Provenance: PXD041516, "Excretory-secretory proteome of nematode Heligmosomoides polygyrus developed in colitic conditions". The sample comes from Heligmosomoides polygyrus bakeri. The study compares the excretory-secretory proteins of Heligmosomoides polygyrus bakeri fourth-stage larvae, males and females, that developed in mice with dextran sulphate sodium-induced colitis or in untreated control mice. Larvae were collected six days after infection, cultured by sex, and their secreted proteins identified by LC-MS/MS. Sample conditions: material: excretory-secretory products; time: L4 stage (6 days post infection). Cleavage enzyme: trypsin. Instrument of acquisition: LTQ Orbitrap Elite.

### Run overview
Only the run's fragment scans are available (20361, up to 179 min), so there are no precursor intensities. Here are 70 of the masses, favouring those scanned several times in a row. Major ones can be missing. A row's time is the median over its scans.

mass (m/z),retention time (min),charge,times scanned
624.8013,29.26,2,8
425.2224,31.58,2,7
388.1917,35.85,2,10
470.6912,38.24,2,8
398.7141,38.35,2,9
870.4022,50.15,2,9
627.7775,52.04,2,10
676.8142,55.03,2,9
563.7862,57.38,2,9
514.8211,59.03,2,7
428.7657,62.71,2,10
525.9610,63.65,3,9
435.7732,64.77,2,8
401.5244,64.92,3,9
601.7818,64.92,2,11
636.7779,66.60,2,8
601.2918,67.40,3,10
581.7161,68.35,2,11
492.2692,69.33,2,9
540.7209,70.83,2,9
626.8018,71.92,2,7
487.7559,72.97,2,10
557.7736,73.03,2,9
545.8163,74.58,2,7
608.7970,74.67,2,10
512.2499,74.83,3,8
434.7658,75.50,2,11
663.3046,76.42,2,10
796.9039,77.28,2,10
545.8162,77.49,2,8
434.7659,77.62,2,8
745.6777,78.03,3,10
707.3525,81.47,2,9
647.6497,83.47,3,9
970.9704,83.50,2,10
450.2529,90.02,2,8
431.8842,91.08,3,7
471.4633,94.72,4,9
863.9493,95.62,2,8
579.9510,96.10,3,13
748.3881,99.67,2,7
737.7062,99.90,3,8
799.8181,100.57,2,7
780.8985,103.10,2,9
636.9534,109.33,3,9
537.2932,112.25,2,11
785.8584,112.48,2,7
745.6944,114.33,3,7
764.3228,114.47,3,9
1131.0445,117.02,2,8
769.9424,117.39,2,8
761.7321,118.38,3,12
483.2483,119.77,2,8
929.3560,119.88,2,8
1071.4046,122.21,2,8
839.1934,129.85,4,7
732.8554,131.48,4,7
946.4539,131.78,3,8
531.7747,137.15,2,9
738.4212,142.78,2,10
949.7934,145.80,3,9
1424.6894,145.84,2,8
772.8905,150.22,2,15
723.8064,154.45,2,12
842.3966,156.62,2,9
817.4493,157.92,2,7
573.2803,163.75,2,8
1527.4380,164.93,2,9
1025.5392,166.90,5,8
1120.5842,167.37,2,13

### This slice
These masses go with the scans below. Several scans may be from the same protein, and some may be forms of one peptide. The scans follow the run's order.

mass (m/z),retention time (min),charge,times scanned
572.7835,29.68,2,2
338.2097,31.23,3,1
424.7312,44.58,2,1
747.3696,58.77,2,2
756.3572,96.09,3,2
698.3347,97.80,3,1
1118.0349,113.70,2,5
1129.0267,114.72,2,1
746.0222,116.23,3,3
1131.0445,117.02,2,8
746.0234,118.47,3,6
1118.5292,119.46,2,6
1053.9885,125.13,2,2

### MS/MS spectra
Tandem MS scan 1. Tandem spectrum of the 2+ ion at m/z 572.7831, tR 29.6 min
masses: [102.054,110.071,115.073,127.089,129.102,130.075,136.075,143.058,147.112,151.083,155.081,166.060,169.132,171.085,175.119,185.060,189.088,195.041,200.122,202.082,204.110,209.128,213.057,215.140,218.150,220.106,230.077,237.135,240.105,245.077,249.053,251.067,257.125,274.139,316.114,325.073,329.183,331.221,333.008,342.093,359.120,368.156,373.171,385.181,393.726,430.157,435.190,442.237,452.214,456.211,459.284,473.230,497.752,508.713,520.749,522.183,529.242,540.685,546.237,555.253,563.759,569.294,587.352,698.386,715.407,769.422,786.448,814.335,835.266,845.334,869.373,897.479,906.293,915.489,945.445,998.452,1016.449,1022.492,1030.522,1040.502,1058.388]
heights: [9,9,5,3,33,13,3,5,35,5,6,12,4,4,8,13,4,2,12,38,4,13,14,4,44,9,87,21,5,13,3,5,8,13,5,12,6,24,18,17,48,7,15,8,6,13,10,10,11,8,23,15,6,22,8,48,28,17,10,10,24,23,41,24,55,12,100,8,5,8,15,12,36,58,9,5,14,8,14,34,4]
Peak labels:
- 786.45: y7
- 230.08: b2
- 915.49: y8
- 715.41: y6
- 359.12: b3
- 218.15: y2
- 587.35: y5
- 202.08: a2
- 147.11: y1
- 129.10: y1-H2O
- 698.39: y6-NH3
- 342.09: b3-NH3
- 1030.52: y9
- 245.08: DE internal
- 430.16: b4
- 897.48: y8-H2O
- 769.42: y7-NH3
- 102.05: imm(E)
- 257.13: QQ internal
- 814.34: b7
- 385.18: QQQ internal
- 393.73: y7^2+
- 316.11: DEA internal
- 998.45: b9
Candidates:
#1 NDEAQQQLAK: 0.99
From: GLOBIN domain-containing protein (HPBE_LOCUS14590, A0A183G0G6)

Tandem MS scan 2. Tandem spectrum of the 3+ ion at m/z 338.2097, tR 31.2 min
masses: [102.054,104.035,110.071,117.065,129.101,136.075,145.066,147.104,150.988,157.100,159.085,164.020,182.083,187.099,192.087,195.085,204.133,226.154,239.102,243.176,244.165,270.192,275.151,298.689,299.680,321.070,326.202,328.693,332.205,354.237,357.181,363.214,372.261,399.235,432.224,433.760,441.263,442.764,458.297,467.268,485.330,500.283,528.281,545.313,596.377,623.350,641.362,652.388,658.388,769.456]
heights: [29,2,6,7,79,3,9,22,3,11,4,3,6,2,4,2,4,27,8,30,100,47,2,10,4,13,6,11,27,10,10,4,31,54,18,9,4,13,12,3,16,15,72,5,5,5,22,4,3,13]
Peak labels:
- 244.17: y2
- 129.10: y1-H2O
- 528.28: b4
- 399.24: b3
- 270.19: b2
- 372.26: y3
- 243.18: y4^2+
- 102.05: imm(E)
- 332.21: precursor-H2O^3+
- 226.15: y2-H2O
- 641.36: b5
- 500.28: a4
- 769.46: b6
- 298.69: y5-H2O^2+
- 433.76: b7^2+
- 596.38: y5-H2O
- 623.35: b5-H2O
- 363.21: y6-H2O^2+
Candidates:
#1 RIEELKPK: 0.99
From: Mesencephalic astrocyte-derived neurotrophic factor homolog (HPBE_LOCUS9231, A0A183FNV3)

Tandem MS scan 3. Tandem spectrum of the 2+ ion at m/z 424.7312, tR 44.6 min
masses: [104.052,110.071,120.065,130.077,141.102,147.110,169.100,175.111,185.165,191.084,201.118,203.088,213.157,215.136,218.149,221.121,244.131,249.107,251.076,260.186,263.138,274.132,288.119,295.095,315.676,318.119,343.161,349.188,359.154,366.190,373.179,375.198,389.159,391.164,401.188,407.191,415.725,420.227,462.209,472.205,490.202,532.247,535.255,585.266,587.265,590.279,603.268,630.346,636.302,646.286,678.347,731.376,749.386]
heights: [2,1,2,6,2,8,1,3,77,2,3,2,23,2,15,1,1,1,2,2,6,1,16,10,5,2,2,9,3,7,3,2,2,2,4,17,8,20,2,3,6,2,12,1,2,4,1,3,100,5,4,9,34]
Peak labels:
- 636.30: y6
- 185.17: a2
- 749.39: y7
- 213.16: b2
- 420.23: y4
- 288.12: TDA internal
- 218.15: y2
- 535.26: y5
- 731.38: y7-H2O
- 349.19: y3
- 147.11: y1
- 415.73: precursor-H2O^2+
- 366.19: y7-H2O^2+
- 104.05: imm(M)
- 375.20: y7^2+
Candidates:
#1 VLTDAMAK: 0.99
From: Mesencephalic astrocyte-derived neurotrophic factor homolog (HPBE_LOCUS9231, A0A183FNV3)

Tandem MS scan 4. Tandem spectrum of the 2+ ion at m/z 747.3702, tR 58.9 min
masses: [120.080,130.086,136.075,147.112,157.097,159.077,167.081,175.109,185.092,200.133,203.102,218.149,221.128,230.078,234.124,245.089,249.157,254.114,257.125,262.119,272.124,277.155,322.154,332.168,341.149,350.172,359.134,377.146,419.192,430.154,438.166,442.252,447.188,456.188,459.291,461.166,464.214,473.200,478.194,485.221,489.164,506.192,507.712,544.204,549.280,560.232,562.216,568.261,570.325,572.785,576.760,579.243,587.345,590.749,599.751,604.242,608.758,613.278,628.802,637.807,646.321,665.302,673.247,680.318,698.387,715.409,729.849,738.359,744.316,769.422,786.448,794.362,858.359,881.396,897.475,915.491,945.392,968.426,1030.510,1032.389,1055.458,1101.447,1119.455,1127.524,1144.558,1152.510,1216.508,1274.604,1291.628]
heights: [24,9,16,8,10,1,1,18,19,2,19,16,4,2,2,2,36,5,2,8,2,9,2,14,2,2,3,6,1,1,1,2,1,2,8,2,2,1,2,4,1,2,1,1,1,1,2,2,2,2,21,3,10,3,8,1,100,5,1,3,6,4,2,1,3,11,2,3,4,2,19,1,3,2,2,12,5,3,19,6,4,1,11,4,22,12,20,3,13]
Relative to scan 1, the neutral mass is about 349.17 Da heavier. The peaks in common include that scan's y1, y2, y5, y6, y7, y8 and y9. Moved by the same mass: scan 1's b2 to 579.24 (b5 here).
Peak labels:
- 120.08: imm(F)
- 1144.56: y10
- 786.45: y7
- 203.10: b2
- 185.09: b2-H2O
- 1030.51: y9
- 175.11: a2
- 218.15: y2
- 1291.63: y11
- 915.49: y8
- 715.41: y6
- 587.35: y5
- 130.09: y1-NH3
- 147.11: y1
- 262.12: FN internal
- 459.29: y4
- 377.15: FND internal
- 646.32: y11^2+
- 1127.52: y10-NH3
- 637.81: y11-NH3^2+
- 698.39: y6-NH3
- 579.24: b5
- 1274.60: y11-NH3
- 738.36: precursor-H2O^2+
- 562.22: b5-NH3
- 570.33: y5-NH3
- 234.12: FN-CO internal
- 464.21: b4
- 769.42: y7-NH3
- 897.48: y8-H2O
- 506.19: FNDE internal
- 572.79: y10^2+
- 350.17: b3
- 230.08: ND internal
- 257.13: QQ internal
- 478.19: TFND internal
- 447.19: b4-NH3
- 430.15: NDEA internal
Candidates:
#1 TTFNDEAQQQLAK: 0.90
From: GLOBIN domain-containing protein (HPBE_LOCUS14590, A0A183G0G6)

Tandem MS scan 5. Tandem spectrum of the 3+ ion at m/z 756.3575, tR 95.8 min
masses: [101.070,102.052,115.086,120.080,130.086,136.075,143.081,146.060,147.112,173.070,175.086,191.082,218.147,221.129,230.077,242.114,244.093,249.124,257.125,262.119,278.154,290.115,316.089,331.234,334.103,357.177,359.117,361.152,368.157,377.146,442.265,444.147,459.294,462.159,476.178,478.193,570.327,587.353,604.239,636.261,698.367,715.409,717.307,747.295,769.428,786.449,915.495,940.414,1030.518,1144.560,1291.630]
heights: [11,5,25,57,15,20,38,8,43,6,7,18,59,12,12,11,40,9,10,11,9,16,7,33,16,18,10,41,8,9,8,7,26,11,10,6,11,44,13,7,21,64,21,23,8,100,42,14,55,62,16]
Against scan 4, this peptide measures about 773.32 Da heavier. Recurring here: scan 4's y4, y5, y6, y7, y8, y9, y10 and y11.
Peak labels:
- 786.45: y7
- 715.41: y6
- 1144.56: y10
- 218.15: y2
- 120.08: imm(F)
- 1030.52: y9
- 587.35: y5
- 147.11: y1
- 915.50: y8
- 361.15: b3
- 244.09: DQ internal
- 143.08: b2
- 331.23: y3
- 459.29: y4
- 115.09: a2
- 357.18: DQL internal
- 1291.63: y11
- 334.10: W(+31.99)D internal
- 290.12: AW(+31.99) internal
- 130.09: y1-NH3
- 604.24: b5
- 230.08: ND internal
- 221.13: TF-CO internal
- 101.07: imm(Q)
- 570.33: y5-NH3
- 262.12: FN internal
- 257.13: QQ internal
- 476.18: b4
- 249.12: TF internal
- 377.15: FND internal
- 769.43: y7-NH3
- 442.27: y4-NH3
- 478.19: TFND internal
Candidates:
#1 AAW(+31.99)DQLGTTFNDEAQQQLAK: 0.90
From: GLOBIN domain-containing protein (HPBE_LOCUS14590, A0A183G0G6)

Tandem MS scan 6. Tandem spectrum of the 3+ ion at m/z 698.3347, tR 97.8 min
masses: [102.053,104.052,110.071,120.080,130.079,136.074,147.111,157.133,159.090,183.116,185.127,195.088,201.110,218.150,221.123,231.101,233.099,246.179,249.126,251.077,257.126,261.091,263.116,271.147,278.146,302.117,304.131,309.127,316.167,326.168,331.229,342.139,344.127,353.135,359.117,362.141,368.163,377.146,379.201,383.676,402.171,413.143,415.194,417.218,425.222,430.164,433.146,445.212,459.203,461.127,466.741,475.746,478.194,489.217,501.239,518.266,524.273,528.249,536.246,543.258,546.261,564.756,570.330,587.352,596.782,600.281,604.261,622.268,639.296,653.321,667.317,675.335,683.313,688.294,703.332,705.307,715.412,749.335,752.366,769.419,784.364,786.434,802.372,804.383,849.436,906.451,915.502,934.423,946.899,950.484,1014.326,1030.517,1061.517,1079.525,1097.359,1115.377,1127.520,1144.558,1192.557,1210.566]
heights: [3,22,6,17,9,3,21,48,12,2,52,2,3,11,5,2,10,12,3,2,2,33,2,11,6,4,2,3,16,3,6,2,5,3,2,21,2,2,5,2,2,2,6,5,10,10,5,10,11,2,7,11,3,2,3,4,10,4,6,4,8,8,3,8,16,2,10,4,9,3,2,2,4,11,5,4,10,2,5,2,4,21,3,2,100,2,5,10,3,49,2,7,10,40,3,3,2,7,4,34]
Against scan 4, the neutral mass is about 599.26 Da heavier. Shared peaks include scan 4's y1, y2, y5, y6, y7, y8, y9 and y10. Shifted by that mass: that scan's b2 to 802.37 (b7 here).
Peak labels:
- 147.11: y1
- 786.43: y7
- 120.08: imm(F)
- 159.09: imm(W)
- 218.15: y2
- 430.16: b3
- 715.41: y6
- 587.35: y5
- 1030.52: y9
- 1144.56: y10
- 331.23: y3
- 915.50: y8
- 543.26: b4
- 784.36: b7-H2O
- 683.31: b6-H2O
- 302.12: b2
- 570.33: y5-NH3
- 802.37: b7
- 769.42: y7-NH3
- 1127.52: y10-NH3
- 402.17: a3
- 413.14: b3-NH3
- 600.28: b5
Candidates:
#1 WDQLGTTFNDEAQQQLAK: 0.99
From: GLOBIN domain-containing protein (HPBE_LOCUS14590, A0A183G0G6)

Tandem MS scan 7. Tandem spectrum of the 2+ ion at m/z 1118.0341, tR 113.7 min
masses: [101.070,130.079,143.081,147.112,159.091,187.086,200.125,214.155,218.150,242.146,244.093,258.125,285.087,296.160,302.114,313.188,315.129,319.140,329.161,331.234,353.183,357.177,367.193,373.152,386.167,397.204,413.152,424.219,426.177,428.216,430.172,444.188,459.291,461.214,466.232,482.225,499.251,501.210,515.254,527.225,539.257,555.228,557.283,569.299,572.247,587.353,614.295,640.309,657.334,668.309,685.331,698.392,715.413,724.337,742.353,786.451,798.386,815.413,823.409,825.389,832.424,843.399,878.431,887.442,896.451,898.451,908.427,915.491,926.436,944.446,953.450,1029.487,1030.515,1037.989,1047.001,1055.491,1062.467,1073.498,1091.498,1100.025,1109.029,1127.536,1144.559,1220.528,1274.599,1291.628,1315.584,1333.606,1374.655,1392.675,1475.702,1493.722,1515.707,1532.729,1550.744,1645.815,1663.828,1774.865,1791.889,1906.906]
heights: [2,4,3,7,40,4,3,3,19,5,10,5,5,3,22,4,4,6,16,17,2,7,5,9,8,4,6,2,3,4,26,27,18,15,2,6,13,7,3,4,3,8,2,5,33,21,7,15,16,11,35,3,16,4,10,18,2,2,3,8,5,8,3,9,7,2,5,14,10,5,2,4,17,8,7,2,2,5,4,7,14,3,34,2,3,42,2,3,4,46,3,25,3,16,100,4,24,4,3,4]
Relative to scan 5, this peptide measures about 32.00 Da lighter. Recurring here: that scan's y4, y5, y6, y7, y8, y9, y10 and y11. Shifted by that mass: scan 5's b3 to 329.16, b4 to 444.19, b5 to 572.25.
Peak labels:
- 1550.74: y14
- 1392.68: y12
- 1291.63: y11
- 159.09: imm(W)
- 685.33: b6
- 1144.56: y10
- 572.25: b5
- 444.19: b4
- 430.17: WDQ internal
- 1493.72: y13
- 1663.83: y15
- 302.11: WD internal
- 587.35: y5
- 218.15: y2
- 459.29: y4
- 786.45: y7
- 331.23: y3
- 1030.52: y9
- 715.41: y6
- 657.33: a6
- 1532.73: y14-H2O
- 329.16: b3
- 915.49: y8
- 1109.03: precursor-H2O^2+
- 668.31: b6-NH3
- 244.09: DQ internal
- 742.35: b7
- 926.44: b9-H2O
- 887.44: y16-H2O^2+
- 373.15: AWD internal
- 1037.99: y18-H2O^2+
- 843.40: b8
- 825.39: b8-H2O
- 147.11: y1
- 501.21: AWDQ internal
- 896.45: y16^2+
- 1047.00: y18^2+
- 357.18: DQL internal
- 258.13: AW internal
- 832.42: y15^2+
- 1073.50: b10-H2O
- 944.45: b9
- 313.19: QLA internal
- 1906.91: y17
- 1374.66: y12-H2O
- 1645.82: y15-H2O
- 724.34: b7-H2O
- 1774.87: y16-NH3
- 1127.54: y10-NH3
- 1791.89: y16
- 1274.60: y11-NH3
- 426.18: b4-H2O
- 1475.70: y13-H2O
- 143.08: b2
- 823.41: y15-H2O^2+
- 101.07: imm(Q)
Candidates:
#1 AAWDQLGTTFNDEAQQQLAK: 0.99
From: GLOBIN domain-containing protein (HPBE_LOCUS14590, A0A183G0G6)

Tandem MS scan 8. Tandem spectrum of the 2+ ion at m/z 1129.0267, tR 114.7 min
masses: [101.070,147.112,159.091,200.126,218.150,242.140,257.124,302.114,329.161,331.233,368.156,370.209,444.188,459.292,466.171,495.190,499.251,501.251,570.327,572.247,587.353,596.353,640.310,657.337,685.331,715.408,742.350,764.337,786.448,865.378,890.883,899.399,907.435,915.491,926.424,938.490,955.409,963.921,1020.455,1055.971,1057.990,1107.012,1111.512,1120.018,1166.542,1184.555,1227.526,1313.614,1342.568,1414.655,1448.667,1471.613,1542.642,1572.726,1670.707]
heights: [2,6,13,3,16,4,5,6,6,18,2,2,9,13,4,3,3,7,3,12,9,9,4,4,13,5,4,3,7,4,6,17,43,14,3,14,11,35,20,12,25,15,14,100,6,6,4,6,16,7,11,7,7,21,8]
Compared with scan 7, this peptide measures about 21.99 Da heavier. The peaks in common include scan 7's y1, y2, y3, y4, y5, y6, y7 and y8. Shifted by that mass, divided by the ion's charge: scan 7's y10 to 1166.54, y11 to 1313.61, y12 to 1414.66, y14 to 1572.73, y16^2+ to 907.44.
Peak labels:
- 1120.02: precursor-H2O^2+
- 907.44: y16^2+
- 1057.99: y18^2+
- 1572.73: y14
- 331.23: y3
- 1342.57: b12
- 218.15: y2
- 915.49: y8
- 459.29: y4
- 685.33: b6
- 159.09: imm(W)
- 572.25: b5
- 444.19: b4
- 587.35: y5
- 1670.71: b15
- 1414.66: y12
- 786.45: y7
- 1542.64: b14
- 1471.61: b13
- 147.11: y1
- 302.11: WD internal
- 1313.61: y11
- 1166.54: y10
- 329.16: b3
- 715.41: y6
- 257.12: QQ internal
- 657.34: a6
- 742.35: b7
- 570.33: y5-NH3
- 101.07: imm(Q)
- 370.21: QQL internal
Candidates:
#1 AAWDQLGTTFNDEAQQQLAK, carrying a sodium ion in place of a proton (+21.982 Da) at an undetermined site: 0.90
From: GLOBIN domain-containing protein (HPBE_LOCUS14590, A0A183G0G6)

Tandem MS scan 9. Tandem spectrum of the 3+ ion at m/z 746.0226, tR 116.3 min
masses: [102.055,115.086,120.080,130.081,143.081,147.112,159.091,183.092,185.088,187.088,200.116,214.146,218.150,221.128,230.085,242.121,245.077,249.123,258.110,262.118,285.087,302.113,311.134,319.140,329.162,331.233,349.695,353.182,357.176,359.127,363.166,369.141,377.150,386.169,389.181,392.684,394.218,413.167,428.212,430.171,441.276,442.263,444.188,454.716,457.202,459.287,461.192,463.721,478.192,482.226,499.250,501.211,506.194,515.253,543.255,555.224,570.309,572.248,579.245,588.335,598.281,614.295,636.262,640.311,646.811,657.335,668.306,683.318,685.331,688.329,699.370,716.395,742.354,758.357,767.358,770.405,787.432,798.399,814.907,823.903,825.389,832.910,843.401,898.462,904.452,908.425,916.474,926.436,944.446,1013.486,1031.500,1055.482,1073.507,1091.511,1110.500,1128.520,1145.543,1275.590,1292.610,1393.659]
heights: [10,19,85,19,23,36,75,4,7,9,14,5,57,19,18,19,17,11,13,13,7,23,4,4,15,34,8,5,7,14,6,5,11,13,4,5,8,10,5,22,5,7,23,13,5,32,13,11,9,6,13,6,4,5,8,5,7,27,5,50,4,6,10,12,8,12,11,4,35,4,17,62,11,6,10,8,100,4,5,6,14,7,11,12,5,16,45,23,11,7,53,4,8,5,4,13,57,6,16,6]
Against scan 7, the neutral mass is about 0.99 Da heavier. Recurring here: that scan's b6, b7, b8, b9, y1, y2, y3 and y4. Moved by the same mass: that scan's y5 to 588.34, y6 to 716.40, y7 to 787.43, y8 to 916.47, y9 to 1031.50.
Peak labels:
- 787.43: y7
- 120.08: imm(F)
- 159.09: imm(W)
- 716.40: y6
- 1145.54: y10
- 218.15: y2
- 1031.50: y9
- 588.34: y5
- 916.47: y8
- 147.11: y1
- 685.33: b6
- 331.23: y3
- 459.29: y4
- 572.25: b5
- 143.08: b2
- 302.11: WD internal
- 444.19: b4
- 926.44: b9-H2O
- 430.17: WDQ internal
- 221.13: TF-CO internal
- 115.09: a2
- 245.08: DE internal
- 699.37: y6-NH3
- 1292.61: y11
- 329.16: b3
- 825.39: b8-H2O
- 262.12: FN internal
- 386.17: QQ(+0.98)Q internal
- 258.11: QQ(+0.98) internal
- 1128.52: y10-NH3
- 499.25: QQ(+0.98)QL internal
- 898.46: y8-H2O
- 657.34: a6
- 843.40: b8
- 742.35: b7
- 944.45: b9
- 668.31: b6-NH3
- 249.12: TF internal
- 102.06: imm(E)
- 767.36: y14-H2O^2+
- 478.19: TFND internal
- 646.81: y11^2+
- 770.41: y7-NH3
- 543.26: WDQL internal
- 394.22: y7^2+
- 1073.51: b10-H2O
- 1013.49: y9-H2O
- 357.18: DQL internal
- 442.26: y4-NH3
- 832.91: y15^2+
- 1275.59: y11-NH3
- 363.17: TFN internal
- 501.21: AWDQ internal
- 1393.66: y12
- 823.90: y15-H2O^2+
- 555.22: b5-NH3
- 457.20: AQQ(+0.98)Q internal
- 1091.51: b10
- 688.33: y12-H2O^2+
Candidates:
#1 AAWDQLGTTFNDEAQQ(+0.98)QLAK: 0.95
From: GLOBIN domain-containing protein (HPBE_LOCUS14590, A0A183G0G6)

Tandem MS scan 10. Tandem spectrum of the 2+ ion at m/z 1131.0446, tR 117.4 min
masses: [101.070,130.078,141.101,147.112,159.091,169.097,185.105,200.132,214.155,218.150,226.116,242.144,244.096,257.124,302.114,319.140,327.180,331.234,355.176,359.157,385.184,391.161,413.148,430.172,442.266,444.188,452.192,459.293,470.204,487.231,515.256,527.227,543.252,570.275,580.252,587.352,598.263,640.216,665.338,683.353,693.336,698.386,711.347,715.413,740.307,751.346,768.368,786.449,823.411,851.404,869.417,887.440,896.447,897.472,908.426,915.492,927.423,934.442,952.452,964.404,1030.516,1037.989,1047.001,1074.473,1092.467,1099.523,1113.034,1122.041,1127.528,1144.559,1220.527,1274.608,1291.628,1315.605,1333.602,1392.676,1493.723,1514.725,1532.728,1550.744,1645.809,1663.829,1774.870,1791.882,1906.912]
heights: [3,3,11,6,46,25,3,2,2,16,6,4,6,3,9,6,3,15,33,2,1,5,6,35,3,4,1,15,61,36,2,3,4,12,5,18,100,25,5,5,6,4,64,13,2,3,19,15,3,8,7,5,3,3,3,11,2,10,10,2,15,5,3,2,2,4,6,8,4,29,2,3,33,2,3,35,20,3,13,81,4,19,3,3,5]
Relative to scan 7, the neutral mass is about 26.02 Da heavier. The peaks in common include scan 7's y12, y13, y14, y15, y16, y16^2+, y17 and y18^2+. Moved by the same mass: scan 7's b2 to 169.10, b3 to 355.18, b4 to 470.20, b5 to 598.26, b6 to 711.35.
Peak labels:
- 598.26: b5
- 1550.74: y14
- 711.35: b6
- 470.20: b4
- 159.09: imm(W)
- 430.17: WDQ internal
- 1392.68: y12
- 355.18: b3
- 1291.63: y11
- 1144.56: y10
- 169.10: b2
- 1493.72: y13
- 768.37: b7
- 1663.83: y15
- 587.35: y5
- 218.15: y2
- 331.23: y3
- 1030.52: y9
- 459.29: y4
- 786.45: y7
- 1532.73: y14-H2O
- 715.41: y6
- 915.49: y8
- 141.10: a2
- 952.45: b9-H2O
- 302.11: WD internal
- 1122.04: precursor-H2O^2+
- 851.40: b8-H2O
- 869.42: b8
- 147.11: y1
- 693.34: b6-H2O
- 1906.91: y17
- 887.44: y16-H2O^2+
- 1037.99: y18-H2O^2+
- 683.35: a6
- 580.25: b5-H2O
- 543.25: WDQL internal
- 698.39: y6-NH3
- 1127.53: y10-NH3
- 1645.81: y15-H2O
- 1099.52: b10-H2O
- 751.35: b7-NH3
- 1774.87: y16-NH3
- 1791.88: y16
- 1047.00: y18^2+
- 1274.61: y11-NH3
- 101.07: imm(Q)
- 442.27: y4-NH3
- 257.12: QQ internal
- 896.45: y16^2+
- 823.41: y15-H2O^2+
- 327.18: a3
- 897.47: y8-H2O
- 452.19: b4-H2O
- 385.18: QQQ internal
Candidates:
#1 (+26.02)-AAWDQLGTTFNDEAQQQLAK: 0.85
From: GLOBIN domain-containing protein (HPBE_LOCUS14590, A0A183G0G6)

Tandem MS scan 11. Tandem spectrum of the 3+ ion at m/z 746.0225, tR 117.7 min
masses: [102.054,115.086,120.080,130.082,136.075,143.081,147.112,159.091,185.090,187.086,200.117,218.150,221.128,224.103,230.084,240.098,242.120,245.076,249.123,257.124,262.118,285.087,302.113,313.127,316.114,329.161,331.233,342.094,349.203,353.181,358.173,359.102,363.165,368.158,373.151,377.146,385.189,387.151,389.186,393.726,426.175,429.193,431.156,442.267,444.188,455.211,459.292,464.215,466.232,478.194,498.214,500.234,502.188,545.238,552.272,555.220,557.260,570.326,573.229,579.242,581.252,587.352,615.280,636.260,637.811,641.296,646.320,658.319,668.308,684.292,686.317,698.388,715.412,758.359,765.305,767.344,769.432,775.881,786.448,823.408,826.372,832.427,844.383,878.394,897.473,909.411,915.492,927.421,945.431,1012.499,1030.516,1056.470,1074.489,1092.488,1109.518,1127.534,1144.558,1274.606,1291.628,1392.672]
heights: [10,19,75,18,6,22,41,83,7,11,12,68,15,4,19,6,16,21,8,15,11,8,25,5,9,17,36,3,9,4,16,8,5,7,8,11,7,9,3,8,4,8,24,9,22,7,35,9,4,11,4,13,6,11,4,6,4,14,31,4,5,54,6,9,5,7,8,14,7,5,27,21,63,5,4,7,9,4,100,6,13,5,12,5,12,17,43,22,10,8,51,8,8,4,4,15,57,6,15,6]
The same precursor as scan 9. A modification may sit on another residue here, which would move the fragments between the two sites. Shared peaks include scan 9's b2, b3, b4, y1, y2, y3 and y4.
Peak labels:
- 786.45: y7
- 159.09: imm(W)
- 120.08: imm(F)
- 218.15: y2
- 715.41: y6
- 1144.56: y10
- 587.35: y5
- 1030.52: y9
- 915.49: y8
- 147.11: y1
- 331.23: y3
- 459.29: y4
- 573.23: b5
- 686.32: b6
- 302.11: WD internal
- 431.16: WDQ(+0.98) internal
- 143.08: b2
- 927.42: b9-H2O
- 444.19: b4
- 698.39: y6-NH3
- 245.08: DQ(+0.98) internal
- 115.09: a2
- 329.16: b3
- 1127.53: y10-NH3
- 221.13: TF-CO internal
- 1291.63: y11
- 257.12: QQ internal
- 658.32: a6
- 570.33: y5-NH3
- 826.37: b8-H2O
- 844.38: b8
- 897.47: y8-H2O
- 545.24: a5
- 478.19: TFND internal
- 377.15: FND internal
- 262.12: FN internal
- 102.05: imm(E)
- 945.43: b9
- 464.22: TTFN internal
- 442.27: y4-NH3
- 316.11: DEA internal
- 1074.49: b10-H2O
- 1012.50: y9-H2O
- 373.15: AWD internal
- 249.12: TF internal
- 393.73: y7^2+
- 646.32: y11^2+
- 668.31: b6-H2O
- 823.41: y15-H2O^2+
- 555.22: b5-H2O
- 1392.67: y12
- 1274.61: y11-NH3
- 363.17: TFN internal
- 832.43: y15^2+
- 637.81: y11-NH3^2+
- 1092.49: b10
- 775.88: y14^2+
- 426.18: b4-H2O
Candidates:
#1 AAWDQ(+0.98)LGTTFNDEAQQQLAK: 0.99
From: GLOBIN domain-containing protein (HPBE_LOCUS14590, A0A183G0G6)

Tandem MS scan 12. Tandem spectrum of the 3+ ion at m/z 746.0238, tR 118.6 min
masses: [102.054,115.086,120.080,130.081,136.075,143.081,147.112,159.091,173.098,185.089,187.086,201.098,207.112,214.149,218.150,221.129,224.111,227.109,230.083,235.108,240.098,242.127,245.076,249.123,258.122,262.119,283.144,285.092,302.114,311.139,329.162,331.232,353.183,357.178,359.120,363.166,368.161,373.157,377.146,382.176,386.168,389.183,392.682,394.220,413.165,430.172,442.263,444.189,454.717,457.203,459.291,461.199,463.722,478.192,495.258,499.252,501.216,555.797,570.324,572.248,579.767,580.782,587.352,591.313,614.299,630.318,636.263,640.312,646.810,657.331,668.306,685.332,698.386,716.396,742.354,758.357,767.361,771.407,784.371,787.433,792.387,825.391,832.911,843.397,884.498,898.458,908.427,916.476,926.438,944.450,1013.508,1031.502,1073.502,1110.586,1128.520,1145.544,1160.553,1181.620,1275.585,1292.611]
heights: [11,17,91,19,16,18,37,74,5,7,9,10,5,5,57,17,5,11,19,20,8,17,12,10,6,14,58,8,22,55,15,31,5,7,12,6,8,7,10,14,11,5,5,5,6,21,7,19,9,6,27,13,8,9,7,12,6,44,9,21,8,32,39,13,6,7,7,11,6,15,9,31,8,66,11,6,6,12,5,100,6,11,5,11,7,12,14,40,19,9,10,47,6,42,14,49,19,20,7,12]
Same precursor as scan 9, but 2 min later. A modification may sit on another residue here, which would move the fragments between the two sites. The peaks in common include scan 9's y7, y7^2+, y8, y9, y10, y11, y11^2+ and y15^2+.
Peak labels:
- 787.43: y7
- 120.08: imm(F)
- 159.09: imm(W)
- 716.40: y6
- 218.15: y2
- 1145.54: y10
- 1031.50: y9
- 916.48: y8
- 587.35: y5
- 147.11: y1
- 331.23: y3
- 685.33: b6
- 459.29: y4
- 302.11: WD internal
- 430.17: WDQ internal
- 572.25: b5
- 444.19: b4
- 926.44: b9-H2O
- 143.08: b2
- 221.13: TF-CO internal
- 115.09: a2
- 329.16: b3
- 1128.52: y10-NH3
- 262.12: FN internal
- 499.25: Q(+0.98)QQL internal
- 245.08: DE internal
- 359.12: NDE internal
- 1292.61: y11
- 898.46: y8-H2O
- 825.39: b8-H2O
- 102.05: imm(E)
- 843.40: b8
- 386.17: Q(+0.98)QQ internal
- 742.35: b7
- 377.15: FND internal
- 249.12: TF internal
- 570.32: y5-NH3
- 478.19: TFND internal
- 668.31: b6-NH3
- 944.45: b9
- 442.26: y4-NH3
- 1275.59: y11-NH3
- 357.18: DQL internal
- 646.81: y11^2+
- 363.17: TFN internal
- 258.12: AW internal
- 1073.50: b10-H2O
- 457.20: AQ(+0.98)QQ internal
- 767.36: y14-H2O^2+
- 394.22: y7^2+
- 832.91: y15^2+
Candidates:
#1 AAWDQLGTTFNDEAQ(+0.98)QQLAK: 0.98
From: GLOBIN domain-containing protein (HPBE_LOCUS14590, A0A183G0G6)

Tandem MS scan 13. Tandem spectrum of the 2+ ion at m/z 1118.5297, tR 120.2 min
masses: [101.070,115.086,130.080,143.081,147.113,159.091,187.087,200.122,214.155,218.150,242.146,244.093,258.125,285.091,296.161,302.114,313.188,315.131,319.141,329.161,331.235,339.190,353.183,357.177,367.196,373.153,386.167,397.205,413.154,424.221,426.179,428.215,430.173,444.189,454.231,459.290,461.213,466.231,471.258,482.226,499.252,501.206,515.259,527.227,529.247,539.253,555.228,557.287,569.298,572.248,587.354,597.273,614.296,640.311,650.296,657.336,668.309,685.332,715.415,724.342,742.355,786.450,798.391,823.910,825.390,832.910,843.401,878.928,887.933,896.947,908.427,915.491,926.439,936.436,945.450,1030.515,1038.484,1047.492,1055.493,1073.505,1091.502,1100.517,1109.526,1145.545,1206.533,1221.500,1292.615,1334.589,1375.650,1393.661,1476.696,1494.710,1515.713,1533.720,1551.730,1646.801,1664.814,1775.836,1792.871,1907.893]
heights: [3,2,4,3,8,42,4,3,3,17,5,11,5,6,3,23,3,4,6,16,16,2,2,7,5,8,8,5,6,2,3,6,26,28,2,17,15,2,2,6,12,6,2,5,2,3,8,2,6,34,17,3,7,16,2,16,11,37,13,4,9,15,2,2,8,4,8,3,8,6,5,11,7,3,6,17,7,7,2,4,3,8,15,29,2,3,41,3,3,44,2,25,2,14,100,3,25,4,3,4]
The same neutral mass as scan 11, at another charge, but 2 min later. A modification may sit on another residue here, which would move the fragments between the two sites. Shared peaks include scan 11's y2, y3, y4, y5, y6, y7, y8 and y9.
Peak labels:
- 1551.73: y14
- 1393.66: y12
- 159.09: imm(W)
- 1292.62: y11
- 685.33: b6
- 572.25: b5
- 1145.55: y10
- 444.19: b4
- 430.17: WDQ internal
- 1664.81: y15
- 1494.71: y13
- 302.11: WD internal
- 587.35: y5
- 218.15: y2
- 1030.52: y9
- 459.29: y4
- 657.34: a6
- 331.24: y3
- 329.16: b3
- 786.45: y7
- 1109.53: precursor-H2O^2+
- 1533.72: y14-H2O
- 715.42: y6
- 915.49: y8
- 244.09: DQ internal
- 668.31: b6-NH3
- 742.36: b7
- 887.93: y16-H2O^2+
- 843.40: b8
- 825.39: b8-H2O
- 373.15: AWD internal
- 147.11: y1
- 926.44: b9-H2O
- 1047.49: y18^2+
- 1038.48: y18-H2O^2+
- 357.18: DQL internal
- 896.95: y16^2+
- 945.45: y17-H2O^2+
- 258.13: AW internal
- 1775.84: y16-NH3
- 832.91: y15^2+
- 1907.89: y17
- 1073.51: b10-H2O
- 724.34: b7-H2O
- 1646.80: y15-H2O
- 143.08: b2
- 1375.65: y12-H2O
- 1792.87: y16
- 426.18: b4-H2O
- 101.07: imm(Q)
- 313.19: QLA internal
- 823.91: y15-H2O^2+
- 1476.70: y13-H2O
- 1206.53: b11
- 115.09: a2
Candidates:
#1 AAWDQLGTTFN(+0.98)DEAQQQLAK: 0.99
From: GLOBIN domain-containing protein (HPBE_LOCUS14590, A0A183G0G6)

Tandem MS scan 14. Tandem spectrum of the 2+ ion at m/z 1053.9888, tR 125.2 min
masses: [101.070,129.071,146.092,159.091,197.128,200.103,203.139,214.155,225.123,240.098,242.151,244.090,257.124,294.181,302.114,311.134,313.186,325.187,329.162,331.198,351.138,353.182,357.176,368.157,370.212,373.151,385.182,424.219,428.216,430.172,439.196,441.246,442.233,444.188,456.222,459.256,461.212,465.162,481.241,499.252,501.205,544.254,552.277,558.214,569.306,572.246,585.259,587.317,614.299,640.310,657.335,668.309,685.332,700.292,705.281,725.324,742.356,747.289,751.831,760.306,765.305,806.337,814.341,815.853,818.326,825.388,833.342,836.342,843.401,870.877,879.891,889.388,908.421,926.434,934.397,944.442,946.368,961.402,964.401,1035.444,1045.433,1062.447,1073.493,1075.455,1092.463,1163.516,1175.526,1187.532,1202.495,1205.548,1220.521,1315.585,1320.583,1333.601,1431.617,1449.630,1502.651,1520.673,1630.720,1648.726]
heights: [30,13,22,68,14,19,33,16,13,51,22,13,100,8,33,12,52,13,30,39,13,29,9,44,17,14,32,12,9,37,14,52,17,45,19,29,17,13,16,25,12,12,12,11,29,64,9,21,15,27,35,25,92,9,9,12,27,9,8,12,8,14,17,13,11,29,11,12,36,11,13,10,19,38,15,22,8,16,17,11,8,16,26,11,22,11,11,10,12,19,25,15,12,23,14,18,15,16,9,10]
Against scan 7, the neutral mass is about 128.09 Da lighter. Recurring here: that scan's b3, b4, b5, b6, b7, b8 and b9. Moved by the same mass: that scan's y3 to 203.14 (y2 here), y4 to 331.20 (y3 here), y5 to 459.26 (y4 here), y6 to 587.32 (y5 here).
Peak labels:
- 685.33: b6
- 159.09: imm(W)
- 572.25: b5
- 313.19: y3-H2O
- 441.25: y4-H2O
- 444.19: b4
- 331.20: y3
- 926.43: b9-H2O
- 430.17: WDQ internal
- 843.40: b8
- 657.34: a6
- 203.14: y2
- 385.18: QQQ internal
- 101.07: imm(Q)
- 329.16: b3
- 459.26: y4
- 825.39: b8-H2O
- 742.36: b7
- 1073.49: b10-H2O
- 668.31: b6-NH3
- 944.44: b9
- 587.32: y5
- 1205.55: b11
- 456.22: AQQQ internal
- 1449.63: b13
- 442.23: y4-NH3
- 1520.67: b14
- 1502.65: b14-H2O
- 1431.62: b13-H2O
- 373.15: AWD internal
- 544.25: a5
- 725.32: b7-NH3
- 1320.58: b12
- 1648.73: b15
- 1187.53: b11-H2O
- 1630.72: b15-H2O
- 357.18: DQL internal
Candidates:
#1 AAWDQLGTTFNDEAQQQLA: 0.99
From: GLOBIN domain-containing protein (HPBE_LOCUS14590, A0A183G0G6)

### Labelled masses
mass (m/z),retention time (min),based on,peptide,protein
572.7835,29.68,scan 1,NDEAQQQLAK,GLOBIN domain-containing protein (A0A183G0G6)
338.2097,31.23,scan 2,RIEELKPK,Mesencephalic astrocyte-derived neurotrophic factor homolog (A0A183FNV3)
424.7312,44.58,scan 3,VLTDAMAK,Mesencephalic astrocyte-derived neurotrophic factor homolog (A0A183FNV3)
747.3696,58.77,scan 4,TTFNDEAQQQLAK,GLOBIN domain-containing protein (A0A183G0G6)
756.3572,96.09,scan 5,AAW(+31.99)DQLGTTFNDEAQQQLAK,GLOBIN domain-containing protein (A0A183G0G6)
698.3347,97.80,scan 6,WDQLGTTFNDEAQQQLAK,GLOBIN domain-containing protein (A0A183G0G6)
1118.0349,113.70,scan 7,AAWDQLGTTFNDEAQQQLAK,GLOBIN domain-containing protein (A0A183G0G6)
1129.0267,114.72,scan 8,"AAWDQLGTTFNDEAQQQLAK plus a sodium ion in place of a proton (+21.982 Da), site not determined",GLOBIN domain-containing protein (A0A183G0G6)
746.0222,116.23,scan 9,AAWDQLGTTFNDEAQQ(+0.98)QLAK,GLOBIN domain-containing protein (A0A183G0G6)
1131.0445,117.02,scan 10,(+26.02)-AAWDQLGTTFNDEAQQQLAK,GLOBIN domain-containing protein (A0A183G0G6)
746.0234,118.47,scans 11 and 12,AAWDQ(+0.98)LGTTFNDEAQQQLAK,GLOBIN domain-containing protein (A0A183G0G6)
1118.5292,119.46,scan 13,AAWDQLGTTFN(+0.98)DEAQQQLAK,GLOBIN domain-containing protein (A0A183G0G6)
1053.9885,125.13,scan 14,AAWDQLGTTFNDEAQQQLA,GLOBIN domain-containing protein (A0A183G0G6)

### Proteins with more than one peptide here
- Scans 1, 4, 5, 6, 7, 8, 9, 10, 11, 12, 13 and 14: 5 peptides of GLOBIN domain-containing protein (HPBE_LOCUS14590, A0A183G0G6). These scans cover residues 151-170 of its 176 residues.
- Scans 2 and 3: 2 peptides of Mesencephalic astrocyte-derived neurotrophic factor homolog (HPBE_LOCUS9231, A0A183FNV3). These scans cover residues 29-36 and 155-162 of its 168 residues.